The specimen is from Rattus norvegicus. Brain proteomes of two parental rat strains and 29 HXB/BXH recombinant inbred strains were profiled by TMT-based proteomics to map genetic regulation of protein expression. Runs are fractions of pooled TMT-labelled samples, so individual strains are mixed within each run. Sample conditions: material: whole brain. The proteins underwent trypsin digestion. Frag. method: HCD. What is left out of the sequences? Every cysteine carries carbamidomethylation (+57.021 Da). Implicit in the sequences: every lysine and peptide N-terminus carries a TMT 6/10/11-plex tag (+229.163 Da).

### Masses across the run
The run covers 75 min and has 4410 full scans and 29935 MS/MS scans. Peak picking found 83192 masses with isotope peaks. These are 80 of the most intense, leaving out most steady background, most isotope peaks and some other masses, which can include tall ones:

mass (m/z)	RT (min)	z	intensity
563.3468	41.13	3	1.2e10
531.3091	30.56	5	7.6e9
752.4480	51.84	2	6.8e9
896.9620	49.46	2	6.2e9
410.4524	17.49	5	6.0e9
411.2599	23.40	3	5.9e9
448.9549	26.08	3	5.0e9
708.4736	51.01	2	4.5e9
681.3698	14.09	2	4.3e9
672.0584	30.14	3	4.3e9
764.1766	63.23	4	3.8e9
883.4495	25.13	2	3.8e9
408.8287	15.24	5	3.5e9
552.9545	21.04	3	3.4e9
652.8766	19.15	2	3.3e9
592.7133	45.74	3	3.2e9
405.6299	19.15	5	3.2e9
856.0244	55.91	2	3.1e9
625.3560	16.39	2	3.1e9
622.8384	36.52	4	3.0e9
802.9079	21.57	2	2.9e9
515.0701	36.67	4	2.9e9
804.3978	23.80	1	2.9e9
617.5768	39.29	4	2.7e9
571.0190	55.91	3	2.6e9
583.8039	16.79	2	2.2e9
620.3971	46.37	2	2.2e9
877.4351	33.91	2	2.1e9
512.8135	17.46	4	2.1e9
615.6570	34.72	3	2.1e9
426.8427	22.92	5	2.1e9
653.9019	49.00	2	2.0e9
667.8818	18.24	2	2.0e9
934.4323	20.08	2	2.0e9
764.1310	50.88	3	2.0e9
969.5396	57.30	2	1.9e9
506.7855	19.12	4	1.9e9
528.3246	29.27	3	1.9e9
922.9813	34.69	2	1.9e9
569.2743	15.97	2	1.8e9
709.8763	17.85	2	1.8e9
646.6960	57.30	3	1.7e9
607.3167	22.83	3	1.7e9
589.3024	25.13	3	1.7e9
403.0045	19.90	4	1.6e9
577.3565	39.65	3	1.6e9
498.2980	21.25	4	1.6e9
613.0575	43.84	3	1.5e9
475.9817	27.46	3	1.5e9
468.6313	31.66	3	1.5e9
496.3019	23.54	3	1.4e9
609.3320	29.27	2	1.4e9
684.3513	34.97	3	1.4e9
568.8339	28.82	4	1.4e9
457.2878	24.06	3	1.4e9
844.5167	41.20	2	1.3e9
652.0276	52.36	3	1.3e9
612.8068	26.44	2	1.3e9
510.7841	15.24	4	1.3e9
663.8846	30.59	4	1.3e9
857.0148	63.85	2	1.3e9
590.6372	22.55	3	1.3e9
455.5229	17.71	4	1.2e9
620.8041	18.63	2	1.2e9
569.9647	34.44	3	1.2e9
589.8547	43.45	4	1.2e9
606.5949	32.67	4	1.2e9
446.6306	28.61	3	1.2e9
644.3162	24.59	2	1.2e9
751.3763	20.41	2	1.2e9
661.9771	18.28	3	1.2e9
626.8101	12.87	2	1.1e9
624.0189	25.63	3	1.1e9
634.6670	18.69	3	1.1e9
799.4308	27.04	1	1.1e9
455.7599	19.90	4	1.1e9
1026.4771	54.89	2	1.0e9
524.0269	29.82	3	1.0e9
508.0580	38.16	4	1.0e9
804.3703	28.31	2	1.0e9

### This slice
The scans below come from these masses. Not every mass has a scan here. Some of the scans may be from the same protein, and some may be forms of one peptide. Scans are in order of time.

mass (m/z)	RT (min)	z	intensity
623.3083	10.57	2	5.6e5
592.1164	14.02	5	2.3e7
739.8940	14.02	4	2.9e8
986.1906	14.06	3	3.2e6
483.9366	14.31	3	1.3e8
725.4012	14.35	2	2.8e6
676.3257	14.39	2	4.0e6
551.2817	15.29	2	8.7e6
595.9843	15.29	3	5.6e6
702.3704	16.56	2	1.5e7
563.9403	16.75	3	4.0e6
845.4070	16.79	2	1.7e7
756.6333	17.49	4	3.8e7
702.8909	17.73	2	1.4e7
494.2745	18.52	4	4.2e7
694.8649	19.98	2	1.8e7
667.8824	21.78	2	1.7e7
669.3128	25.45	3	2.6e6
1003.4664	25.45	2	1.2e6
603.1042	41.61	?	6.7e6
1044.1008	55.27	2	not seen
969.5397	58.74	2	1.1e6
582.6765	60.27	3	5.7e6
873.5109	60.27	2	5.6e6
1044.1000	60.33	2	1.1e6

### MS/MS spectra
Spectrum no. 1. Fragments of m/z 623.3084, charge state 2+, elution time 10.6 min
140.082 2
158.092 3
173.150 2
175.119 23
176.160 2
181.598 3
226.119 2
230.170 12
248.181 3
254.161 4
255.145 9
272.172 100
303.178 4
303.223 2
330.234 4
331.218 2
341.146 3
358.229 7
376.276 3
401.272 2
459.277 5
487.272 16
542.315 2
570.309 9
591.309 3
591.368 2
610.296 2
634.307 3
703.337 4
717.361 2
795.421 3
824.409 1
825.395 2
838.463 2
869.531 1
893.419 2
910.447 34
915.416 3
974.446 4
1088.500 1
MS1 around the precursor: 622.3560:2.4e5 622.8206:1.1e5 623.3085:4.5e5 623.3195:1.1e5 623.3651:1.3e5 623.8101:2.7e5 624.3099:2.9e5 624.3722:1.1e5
Ion assignments:
  175.119 y1 +R
  272.172 y2 +P
  358.229 b1 +Q
  487.272 b2 +E
  634.307 b3 +M[+15.9949]
  974.446 b6 +PQD
  158.092 y1-NH3
  254.161 y2-H2O
  255.145 y2-NH3
  570.309 b3-CH4SO
  795.421 b5-CH4SO
  910.447 b6-CH4SO
  330.234 a1
  459.277 a2
  591.309 p-CH4SO^2+
  226.119 internal PQ
  341.146 internal PQD
  230.170 tag ion
Assignment: QEM[+15.9949]PQDPR
Match probability: 0.98

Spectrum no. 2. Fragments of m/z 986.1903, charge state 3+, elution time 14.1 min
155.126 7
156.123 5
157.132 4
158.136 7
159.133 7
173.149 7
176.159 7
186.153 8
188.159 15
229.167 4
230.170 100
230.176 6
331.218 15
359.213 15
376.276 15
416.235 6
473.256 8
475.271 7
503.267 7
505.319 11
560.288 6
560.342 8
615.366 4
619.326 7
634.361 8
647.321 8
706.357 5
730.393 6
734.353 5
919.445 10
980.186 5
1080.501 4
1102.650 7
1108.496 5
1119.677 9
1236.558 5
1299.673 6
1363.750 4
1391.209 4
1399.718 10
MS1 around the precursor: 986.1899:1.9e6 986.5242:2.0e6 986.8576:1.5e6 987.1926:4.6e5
Ion assignments:
  376.276 y1 +K
  505.319 y2 +E
  634.361 y3 +E
  1119.677 y5 +QK
  560.342 y5^2+
  1363.750 y7 +ED
  1299.673 y18^2+
  359.213 b1 +E
  416.235 b2 +G
  503.267 b3 +S
  560.288 b4 +G
  647.321 b5 +S
  734.353 b6 +S
  1108.496 b10
  1236.558 b11 +Q
  919.445 b14^2+ +KED
  1102.650 y5-NH3
  331.218 a1
  475.271 a3
  619.326 a5
  706.357 a6
  1080.501 a10
  980.186 p-H2O^3+
  615.366 internal EQK
  730.393 internal QKED
  230.170 tag ion
Assignment: EGSGSSSTGEQKEDQKEEK
Match probability: 0.99

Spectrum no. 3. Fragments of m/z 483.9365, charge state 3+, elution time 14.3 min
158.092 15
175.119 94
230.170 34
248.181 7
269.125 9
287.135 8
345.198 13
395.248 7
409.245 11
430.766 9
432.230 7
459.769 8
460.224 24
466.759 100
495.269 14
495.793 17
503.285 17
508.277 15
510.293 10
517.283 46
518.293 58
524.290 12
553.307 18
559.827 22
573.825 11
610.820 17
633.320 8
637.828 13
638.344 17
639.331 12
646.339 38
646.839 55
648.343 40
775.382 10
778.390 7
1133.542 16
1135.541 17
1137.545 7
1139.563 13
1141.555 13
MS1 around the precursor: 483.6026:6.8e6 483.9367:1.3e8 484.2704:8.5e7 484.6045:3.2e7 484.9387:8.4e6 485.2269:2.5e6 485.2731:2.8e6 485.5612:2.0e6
Ion assignments:
  175.119 y1 +R
  518.293 y4 +TIE
  633.320 y5 +D
  495.793 y6^2+ +K
  553.307 y7^2+ +D
  345.198 b1 +D
  460.224 b2 +D
  409.245 b3^2+ +K
  466.759 b4^2+ +D
  517.283 b5^2+ +T
  573.825 b6^2+ +I
  638.344 b7^2+ +E
  158.092 y1-NH3
  287.135 y2-NH3
  508.277 b5-H2O^2+
  432.230 a2
  230.170 tag ion
Assignment: DDKDTIER
Match probability: 0.99

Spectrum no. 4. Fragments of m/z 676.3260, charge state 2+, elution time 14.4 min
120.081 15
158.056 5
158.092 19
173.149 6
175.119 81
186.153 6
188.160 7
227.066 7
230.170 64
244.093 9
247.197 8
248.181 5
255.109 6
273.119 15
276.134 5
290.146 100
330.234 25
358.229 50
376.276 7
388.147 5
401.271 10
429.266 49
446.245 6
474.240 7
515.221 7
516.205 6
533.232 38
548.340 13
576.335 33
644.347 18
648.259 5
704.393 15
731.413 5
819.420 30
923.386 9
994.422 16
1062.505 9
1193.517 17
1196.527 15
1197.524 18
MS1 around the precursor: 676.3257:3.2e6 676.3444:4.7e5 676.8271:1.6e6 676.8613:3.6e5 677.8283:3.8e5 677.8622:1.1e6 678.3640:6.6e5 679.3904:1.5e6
Ion assignments:
  175.119 y1 +R
  290.146 y2 +D
  533.232 y4 +QD
  648.259 y5 +D
  923.386 y7 +FQ
  994.422 y8 +A
  358.229 b1 +Q
  429.266 b2 +A
  576.335 b3 +F
  704.393 b4 +Q
  819.420 b5 +D
  1062.505 b7 +QD
  158.092 y1-NH3
  273.119 y2-NH3
  388.147 y3-NH3
  515.221 y4-H2O
  516.205 y4-NH3
  330.234 a1
  401.271 a2
  548.340 a3
  244.093 internal QD
  276.134 internal FQ
  120.081 imm. F
  230.170 tag ion
Assignment: QAFQDQDDR
Match probability: 0.99

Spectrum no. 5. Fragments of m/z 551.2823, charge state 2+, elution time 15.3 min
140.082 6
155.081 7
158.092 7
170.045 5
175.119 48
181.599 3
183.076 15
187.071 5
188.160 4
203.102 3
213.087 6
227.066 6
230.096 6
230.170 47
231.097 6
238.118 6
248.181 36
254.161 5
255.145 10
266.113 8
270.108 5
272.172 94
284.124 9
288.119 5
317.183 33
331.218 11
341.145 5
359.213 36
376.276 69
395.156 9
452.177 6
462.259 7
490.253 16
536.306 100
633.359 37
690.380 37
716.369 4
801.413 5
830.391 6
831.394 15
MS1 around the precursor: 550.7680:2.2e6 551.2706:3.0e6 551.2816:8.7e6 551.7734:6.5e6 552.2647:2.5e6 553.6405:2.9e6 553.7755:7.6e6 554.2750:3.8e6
Against scan 1, this peptide measures about 144.05 Da lighter. The peaks in common include scan 1's y1 and y2. Moved by the same mass: that scan's b3 to 490.253 (b2 here), b6 to 830.391 (b5 here).
Ion assignments:
  175.119 y1 +R
  272.172 y2 +P
  359.213 b1 +E
  490.253 b2 +M
  830.391 b5 +PQD
  158.092 y1-NH3
  254.161 y2-H2O
  255.145 y2-NH3
  331.218 a1
  462.259 a2
  341.145 internal PQD
  230.170 tag ion
Assignment: EMPQDPR
Match probability: 0.95

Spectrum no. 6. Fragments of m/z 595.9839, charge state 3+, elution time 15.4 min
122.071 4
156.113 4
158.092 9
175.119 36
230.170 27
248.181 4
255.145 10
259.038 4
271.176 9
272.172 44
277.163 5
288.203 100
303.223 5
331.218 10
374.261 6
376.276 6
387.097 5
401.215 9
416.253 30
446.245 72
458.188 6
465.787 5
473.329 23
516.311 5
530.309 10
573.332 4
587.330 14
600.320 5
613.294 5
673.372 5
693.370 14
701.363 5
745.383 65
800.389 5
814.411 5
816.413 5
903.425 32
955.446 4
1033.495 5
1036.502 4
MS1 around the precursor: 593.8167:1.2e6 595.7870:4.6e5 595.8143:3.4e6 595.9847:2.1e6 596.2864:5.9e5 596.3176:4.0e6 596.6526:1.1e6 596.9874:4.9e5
Ion assignments:
  175.119 y1 +R
  272.172 y2 +P
  401.215 y3 +E
  613.294 y5 +PD
  955.446 y8 +VEN
  416.253 b3^2+ +EKD
  465.787 b4^2+ +V
  530.309 b5^2+ +E
  587.330 b6^2+ +N
  693.370 b8^2+ +PD
  158.092 y1-NH3
  255.145 y2-NH3
  331.218 a1
  458.188 internal DVEN
  230.170 tag ion
Assignment: EKDVENPDEPR
Match probability: 0.99

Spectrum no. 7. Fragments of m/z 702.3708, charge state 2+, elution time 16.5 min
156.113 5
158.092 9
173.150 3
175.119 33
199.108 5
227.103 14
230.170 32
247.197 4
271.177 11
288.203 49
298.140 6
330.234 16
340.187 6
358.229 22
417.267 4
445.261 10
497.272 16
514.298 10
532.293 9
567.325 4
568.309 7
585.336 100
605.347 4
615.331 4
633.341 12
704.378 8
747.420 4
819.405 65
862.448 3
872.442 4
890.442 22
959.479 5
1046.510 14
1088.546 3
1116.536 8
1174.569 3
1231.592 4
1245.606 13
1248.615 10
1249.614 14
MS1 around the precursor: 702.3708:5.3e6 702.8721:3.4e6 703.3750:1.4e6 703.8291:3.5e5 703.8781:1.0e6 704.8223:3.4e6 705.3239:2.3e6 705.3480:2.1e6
Ion assignments:
  175.119 y1 +R
  288.203 y2 +L
  514.298 y4 +PE
  585.336 y5 +A
  872.442 y8 +TAD
  959.479 y9 +S
  1046.510 y10 +S
  358.229 b1 +Q
  445.261 b2 +S
  532.293 b3 +S
  633.341 b4 +T
  704.378 b5 +A
  819.405 b6 +D
  890.442 b7 +A
  1116.536 b9 +PE
  158.092 y1-NH3
  271.177 y2-NH3
  497.272 y4-NH3
  567.325 y5-H2O
  568.309 y5-NH3
  615.331 b4-H2O
  330.234 a1
  417.267 a2
  605.347 a4
  862.448 a7
  1088.546 a9
  199.108 internal PE-CO
  227.103 internal PE
  298.140 internal APE
  340.187 internal PEL
  230.170 tag ion
Assignment: QSSTADAPELR
Match probability: 0.99

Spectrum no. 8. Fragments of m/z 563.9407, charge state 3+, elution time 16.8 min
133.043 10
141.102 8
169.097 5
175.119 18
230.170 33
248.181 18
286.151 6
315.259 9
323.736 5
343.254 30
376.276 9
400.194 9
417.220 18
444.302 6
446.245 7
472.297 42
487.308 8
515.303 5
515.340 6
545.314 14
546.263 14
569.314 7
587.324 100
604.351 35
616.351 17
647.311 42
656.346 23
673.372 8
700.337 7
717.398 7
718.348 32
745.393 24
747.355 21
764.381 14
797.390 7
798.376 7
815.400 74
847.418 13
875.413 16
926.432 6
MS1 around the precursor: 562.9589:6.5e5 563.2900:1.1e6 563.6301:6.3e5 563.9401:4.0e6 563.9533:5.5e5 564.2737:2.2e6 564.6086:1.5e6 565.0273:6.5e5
Ion assignments:
  175.119 y1 +R
  417.220 y3 +NQ
  546.263 y4 +E
  647.311 y5 +T
  718.348 y6 +A
  815.400 y7 +P
  343.254 b1 +L
  472.297 b2 +E
  587.324 b3 +D
  747.355 b4 +C
  875.413 b5 +Q
  286.151 y2-NH3
  400.194 y3-NH3
  700.337 y6-H2O
  797.390 y7-H2O
  798.376 y7-NH3
  926.432 y8-NH3
  569.314 b3-H2O
  315.259 a1
  444.302 a2
  847.418 a5
  141.102 internal PA-CO
  169.097 internal PA
  133.043 imm. C(cam)
  230.170 tag ion
Assignment: LEDCQPATENQR
Match probability: 0.99

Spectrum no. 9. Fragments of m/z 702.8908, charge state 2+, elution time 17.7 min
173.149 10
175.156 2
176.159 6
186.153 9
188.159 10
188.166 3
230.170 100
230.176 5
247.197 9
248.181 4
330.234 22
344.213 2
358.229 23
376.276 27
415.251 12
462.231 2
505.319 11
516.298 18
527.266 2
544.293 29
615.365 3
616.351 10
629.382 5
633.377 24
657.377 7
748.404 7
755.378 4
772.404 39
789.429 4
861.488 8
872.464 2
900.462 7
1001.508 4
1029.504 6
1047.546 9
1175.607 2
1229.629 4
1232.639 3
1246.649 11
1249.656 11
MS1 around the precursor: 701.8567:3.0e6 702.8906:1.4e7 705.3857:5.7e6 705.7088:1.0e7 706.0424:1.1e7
Ion assignments:
  376.276 y1 +K
  505.319 y2 +E
  633.377 y3 +Q
  748.404 y4 +D
  861.488 y5 +L
  1047.546 y7 +GE
  358.229 b1 +Q
  415.251 b2 +G
  544.293 b3 +E
  657.377 b4 +L
  772.404 b5 +D
  900.462 b6 +Q
  1029.504 b7 +E
  615.365 y3-H2O
  616.351 y3-NH3
  527.266 b3-NH3
  755.378 b5-NH3
  330.234 a1
  516.298 a3
  629.382 a4
  872.464 a6
  1001.508 a7
  230.170 tag ion
Assignment: QGELDQEK
Match probability: 0.99

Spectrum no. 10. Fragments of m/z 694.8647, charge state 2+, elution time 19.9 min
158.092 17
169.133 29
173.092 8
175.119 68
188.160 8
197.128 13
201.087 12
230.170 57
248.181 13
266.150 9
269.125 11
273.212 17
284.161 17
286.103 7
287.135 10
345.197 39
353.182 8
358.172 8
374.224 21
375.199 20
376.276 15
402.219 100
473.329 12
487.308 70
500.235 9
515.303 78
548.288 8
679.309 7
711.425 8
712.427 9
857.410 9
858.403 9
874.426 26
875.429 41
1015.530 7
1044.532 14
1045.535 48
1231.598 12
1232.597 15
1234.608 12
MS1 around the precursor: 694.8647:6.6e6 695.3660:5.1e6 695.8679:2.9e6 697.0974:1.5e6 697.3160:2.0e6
Ion assignments:
  175.119 y1 +R
  375.199 y3 +AE
  874.426 y8
  1044.532 y10 +GI
  345.197 b1 +D
  402.219 b2 +G
  515.303 b3 +I
  711.425 b5 +PV
  158.092 y1-NH3
  287.135 y2-NH3
  358.172 y3-NH3
  374.224 a2
  487.308 a3
  169.133 internal PV-CO
  173.092 internal EA-CO
  197.128 internal PV
  201.087 internal EA
  266.150 internal PVS-H2O
  284.161 internal PVS
  500.235 internal PVSSE
  230.170 tag ion
Assignment: DGIPVSSEAER
Match probability: 0.99

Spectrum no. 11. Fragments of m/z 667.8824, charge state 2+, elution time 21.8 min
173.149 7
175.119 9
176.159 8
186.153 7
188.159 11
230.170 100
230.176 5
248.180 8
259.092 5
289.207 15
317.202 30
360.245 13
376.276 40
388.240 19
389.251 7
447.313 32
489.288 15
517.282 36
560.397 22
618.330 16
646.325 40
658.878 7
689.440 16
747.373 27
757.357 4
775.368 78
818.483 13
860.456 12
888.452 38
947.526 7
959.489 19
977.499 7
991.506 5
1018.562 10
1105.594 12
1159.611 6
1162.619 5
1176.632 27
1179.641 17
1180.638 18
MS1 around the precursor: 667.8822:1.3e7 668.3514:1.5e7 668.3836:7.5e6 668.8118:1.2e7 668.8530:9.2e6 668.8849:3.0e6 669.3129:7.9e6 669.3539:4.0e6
Ion assignments:
  376.276 y1 +K
  447.313 y2 +A
  560.397 y3 +L
  689.440 y4 +E
  818.483 y5 +E
  947.526 y6 +E
  1018.562 y7 +A
  317.202 b1 +S
  388.240 b2 +A
  517.282 b3 +E
  646.325 b4 +E
  775.368 b5 +E
  888.452 b6 +L
  959.489 b7 +A
  757.357 b5-H2O
  289.207 a1
  360.245 a2
  489.288 a3
  618.330 a4
  747.373 a5
  860.456 a6
  658.878 p-H2O^2+
  259.092 internal EE
  230.170 tag ion
Assignment: SAEEELAK
Match probability: 0.99

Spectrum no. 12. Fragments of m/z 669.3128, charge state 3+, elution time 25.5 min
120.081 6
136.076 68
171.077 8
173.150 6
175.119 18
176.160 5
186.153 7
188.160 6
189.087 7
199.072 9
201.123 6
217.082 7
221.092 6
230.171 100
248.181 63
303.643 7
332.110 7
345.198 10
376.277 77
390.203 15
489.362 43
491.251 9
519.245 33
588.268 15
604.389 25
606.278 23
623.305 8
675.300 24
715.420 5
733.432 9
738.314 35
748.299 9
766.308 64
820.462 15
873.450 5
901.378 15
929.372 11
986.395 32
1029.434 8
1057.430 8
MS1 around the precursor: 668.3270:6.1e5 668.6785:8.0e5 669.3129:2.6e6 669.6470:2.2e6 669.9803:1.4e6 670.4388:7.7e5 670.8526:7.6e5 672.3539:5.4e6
Ion assignments:
  376.277 y1 +K
  489.362 y2 +I
  604.389 y3 +D
  733.432 y4 +E
  820.462 y5 +S
  390.203 b1 +C
  519.245 b2 +E
  606.278 b3 +S
  766.308 b4 +C
  929.372 b5 +Y
  986.395 b6 +G
  1057.430 b7 +A
  715.420 y4-H2O
  588.268 b3-H2O
  748.299 b4-H2O
  491.251 a2
  738.314 a4
  901.378 a5
  1029.434 a7
  189.087 internal ES-CO
  199.072 internal ES-H2O
  217.082 internal ES
  221.092 internal YG
  332.110 internal SED
  136.076 imm. Y
  230.171 tag ion
Assignment: CESCYGAESEDIK
Match probability: 0.99

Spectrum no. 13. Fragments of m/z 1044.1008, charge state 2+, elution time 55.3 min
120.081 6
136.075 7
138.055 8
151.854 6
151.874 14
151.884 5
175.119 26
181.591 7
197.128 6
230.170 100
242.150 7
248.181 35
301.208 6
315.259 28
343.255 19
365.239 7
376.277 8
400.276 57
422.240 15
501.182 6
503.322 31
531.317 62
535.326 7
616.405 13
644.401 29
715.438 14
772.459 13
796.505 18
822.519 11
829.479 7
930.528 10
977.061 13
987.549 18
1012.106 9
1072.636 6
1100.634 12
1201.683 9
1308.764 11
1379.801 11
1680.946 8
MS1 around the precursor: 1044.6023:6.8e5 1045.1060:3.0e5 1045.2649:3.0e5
Ion assignments:
  175.119 y1 +R
  343.255 b1 +L
  400.276 b2 +G
  531.317 b3 +M
  644.401 b4 +I
  715.438 b5 +A
  772.459 b6 +G
  829.479 b7 +G
  930.528 b8 +T
  987.549 b9 +G
  1100.634 b10 +I
  1201.683 b11 +T
  822.519 y7-CH4SO
  1308.764 y13-CH4SO
  1379.801 y14-CH4SO
  1680.946 y17-CH4SO
  315.259 a1
  503.322 a3
  616.405 a4
  1072.636 a10
  1012.106 p-CH4SO^2+
  242.150 internal LQ
  230.170 tag ion
Assignment: LGMIAGGTGITPM[+15.9949]LQLIR
Match probability: 0.99

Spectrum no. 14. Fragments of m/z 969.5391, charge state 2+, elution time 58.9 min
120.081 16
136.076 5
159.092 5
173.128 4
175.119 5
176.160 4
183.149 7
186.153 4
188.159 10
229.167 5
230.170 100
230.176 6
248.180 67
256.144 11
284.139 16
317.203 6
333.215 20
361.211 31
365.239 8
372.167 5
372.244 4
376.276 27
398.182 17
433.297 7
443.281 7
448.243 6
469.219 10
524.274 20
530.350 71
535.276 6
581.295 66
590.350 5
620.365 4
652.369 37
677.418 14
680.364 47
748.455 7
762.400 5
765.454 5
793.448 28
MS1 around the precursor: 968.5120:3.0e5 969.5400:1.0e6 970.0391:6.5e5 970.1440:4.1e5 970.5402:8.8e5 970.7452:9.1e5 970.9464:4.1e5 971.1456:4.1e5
Ion assignments:
  376.276 y1 +K
  433.297 y2 +G
  530.350 y3 +P
  677.418 y4 +F
  748.455 y5 +A
  361.211 b1 +M
  524.274 b2 +Y
  581.295 b3 +G
  680.364 b4 +V
  793.448 b5 +L
  333.215 a1
  652.369 a4
  765.454 a5
  256.144 internal PW-CO
  284.139 internal PW
  372.167 internal WNA
  398.182 internal PWN
  469.219 internal PWNA
  120.081 imm. F
  136.076 imm. Y
  159.092 imm. W
  230.170 tag ion
Assignment: MYGVLPWNAFPGK
Match probability: 0.99

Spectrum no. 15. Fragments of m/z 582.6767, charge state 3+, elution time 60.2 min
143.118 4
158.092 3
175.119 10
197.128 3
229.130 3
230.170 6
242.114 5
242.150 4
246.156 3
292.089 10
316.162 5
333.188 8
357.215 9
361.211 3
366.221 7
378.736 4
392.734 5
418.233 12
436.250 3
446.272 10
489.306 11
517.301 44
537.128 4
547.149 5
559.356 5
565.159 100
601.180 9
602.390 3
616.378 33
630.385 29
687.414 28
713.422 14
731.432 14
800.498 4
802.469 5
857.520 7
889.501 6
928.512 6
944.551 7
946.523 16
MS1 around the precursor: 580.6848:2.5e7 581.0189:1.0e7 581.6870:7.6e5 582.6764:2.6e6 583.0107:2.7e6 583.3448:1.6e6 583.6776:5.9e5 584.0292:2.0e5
Ion assignments:
  175.119 y1 +R
  246.156 y2 +A
  333.188 y3 +S
  446.272 y4 +L
  559.356 y5 +L
  616.378 y6 +G
  687.414 y7 +A
  800.498 y8 +L
  857.520 y9 +G
  944.551 y10 +S
  361.211 b1 +M
  418.233 b2 +G
  517.301 b3 +V
  630.385 b4 +I
  731.432 b5 +T
  802.469 b6 +A
  889.501 b7 +S
  946.523 b8 +G
  158.092 y1-NH3
  229.130 y2-NH3
  316.162 y3-NH3
  713.422 b5-H2O
  928.512 b8-H2O
  489.306 a3
  602.390 a4
  242.150 internal GLA
  230.170 tag ion
Assignment: MGVITASGLAGLLSAR
Match probability: 0.99

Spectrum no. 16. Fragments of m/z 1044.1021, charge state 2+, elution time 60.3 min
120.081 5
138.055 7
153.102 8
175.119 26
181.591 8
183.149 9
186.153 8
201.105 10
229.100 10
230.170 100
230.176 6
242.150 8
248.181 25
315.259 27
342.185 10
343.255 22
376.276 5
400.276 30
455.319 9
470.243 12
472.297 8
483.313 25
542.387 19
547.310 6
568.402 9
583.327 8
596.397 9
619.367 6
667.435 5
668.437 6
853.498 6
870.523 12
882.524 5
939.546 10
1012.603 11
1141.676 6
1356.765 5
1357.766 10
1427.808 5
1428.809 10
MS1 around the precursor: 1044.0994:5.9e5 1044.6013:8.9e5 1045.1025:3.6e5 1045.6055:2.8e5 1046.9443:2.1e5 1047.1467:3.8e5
The same precursor as scan 13, but 5 min later. A modification may sit on another residue here, which would move the fragments between the two sites. Shared peaks include that scan's b1, b2 and y1.
Ion assignments:
  175.119 y1 +R
  870.523 y7
  1141.676 y10 +GIT
  1356.765 y13 +GGT
  1427.808 y14 +A
  343.255 b1 +L
  400.276 b2 +G
  547.310 b3 +M[+15.9949]
  853.498 y7-NH3
  483.313 b3-CH4SO
  596.397 b4-CH4SO
  667.435 b5-CH4SO
  882.524 b8-CH4SO
  939.546 b9-CH4SO
  315.259 a1
  242.150 internal IAG
  342.185 internal PML
  470.243 internal PMLQ
  583.327 internal PMLQL
  230.170 tag ion
Assignment: LGM[+15.9949]IAGGTGITPMLQLIR
Match probability: 0.90

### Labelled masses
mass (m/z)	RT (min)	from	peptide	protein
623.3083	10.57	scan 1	QEM[+15.9949]PQDPR	a variant or close relative of Sgta
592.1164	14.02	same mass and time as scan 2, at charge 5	EGSGSSSTGEQKEDQKEEK	Hspa9
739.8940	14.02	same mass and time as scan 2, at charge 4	EGSGSSSTGEQKEDQKEEK	Hspa9
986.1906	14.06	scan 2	EGSGSSSTGEQKEDQKEEK	Hspa9
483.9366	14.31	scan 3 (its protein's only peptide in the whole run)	DDKDTIER	Rac3 (rests on one peptide)
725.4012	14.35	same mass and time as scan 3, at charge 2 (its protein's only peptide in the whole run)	DDKDTIER	Rac3 (rests on one peptide)
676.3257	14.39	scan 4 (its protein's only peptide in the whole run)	QAFQDQDDR	Gfod1 (rests on one peptide)
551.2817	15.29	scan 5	EMPQDPR	Sgta
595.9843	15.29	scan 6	EKDVENPDEPR	Rab3gap2
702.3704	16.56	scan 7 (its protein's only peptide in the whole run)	QSSTADAPELR	Phkb (rests on one peptide)
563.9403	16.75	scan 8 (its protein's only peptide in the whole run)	LEDCQPATENQR	Arhgap23 (rests on one peptide)
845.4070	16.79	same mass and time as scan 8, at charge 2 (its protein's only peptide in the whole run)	LEDCQPATENQR	Arhgap23 (rests on one peptide)
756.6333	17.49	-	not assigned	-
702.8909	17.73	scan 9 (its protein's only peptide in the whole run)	QGELDQEK	Rabl2 (rests on one peptide)
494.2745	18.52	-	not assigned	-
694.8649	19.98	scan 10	DGIPVSSEAER	Ergic3
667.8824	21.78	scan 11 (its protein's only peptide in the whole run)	SAEEELAK	Matk (rests on one peptide)
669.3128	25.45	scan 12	CESCYGAESEDIK	Ergic3
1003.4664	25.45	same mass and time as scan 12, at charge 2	CESCYGAESEDIK	Ergic3
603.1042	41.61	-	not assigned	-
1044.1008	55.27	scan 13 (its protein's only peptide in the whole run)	LGMIAGGTGITPM[+15.9949]LQLIR	Cyb5r1 (or a close relative) (rests on one peptide)
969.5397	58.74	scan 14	MYGVLPWNAFPGK	Plp1
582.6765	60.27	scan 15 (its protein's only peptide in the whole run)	MGVITASGLAGLLSAR	Apool (rests on one peptide)
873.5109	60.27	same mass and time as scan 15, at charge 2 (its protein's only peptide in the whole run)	MGVITASGLAGLLSAR	Apool (rests on one peptide)
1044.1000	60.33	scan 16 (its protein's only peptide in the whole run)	LGM[+15.9949]IAGGTGITPMLQLIR	Cyb5r1 (or a close relative) (rests on one peptide)

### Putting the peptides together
- Scans 1 and 5: 2 peptides of Small glutamine-rich tetratricopeptide repeat-containing protein alpha (Sgta, O70593) or of its close relatives.
- Scans 10 and 12: 2 peptides of Endoplasmic reticulum-Golgi intermediate compartment protein (Ergic3, D3ZU83). These scans cover residues 166-176 and 197-209 of its 443 residues.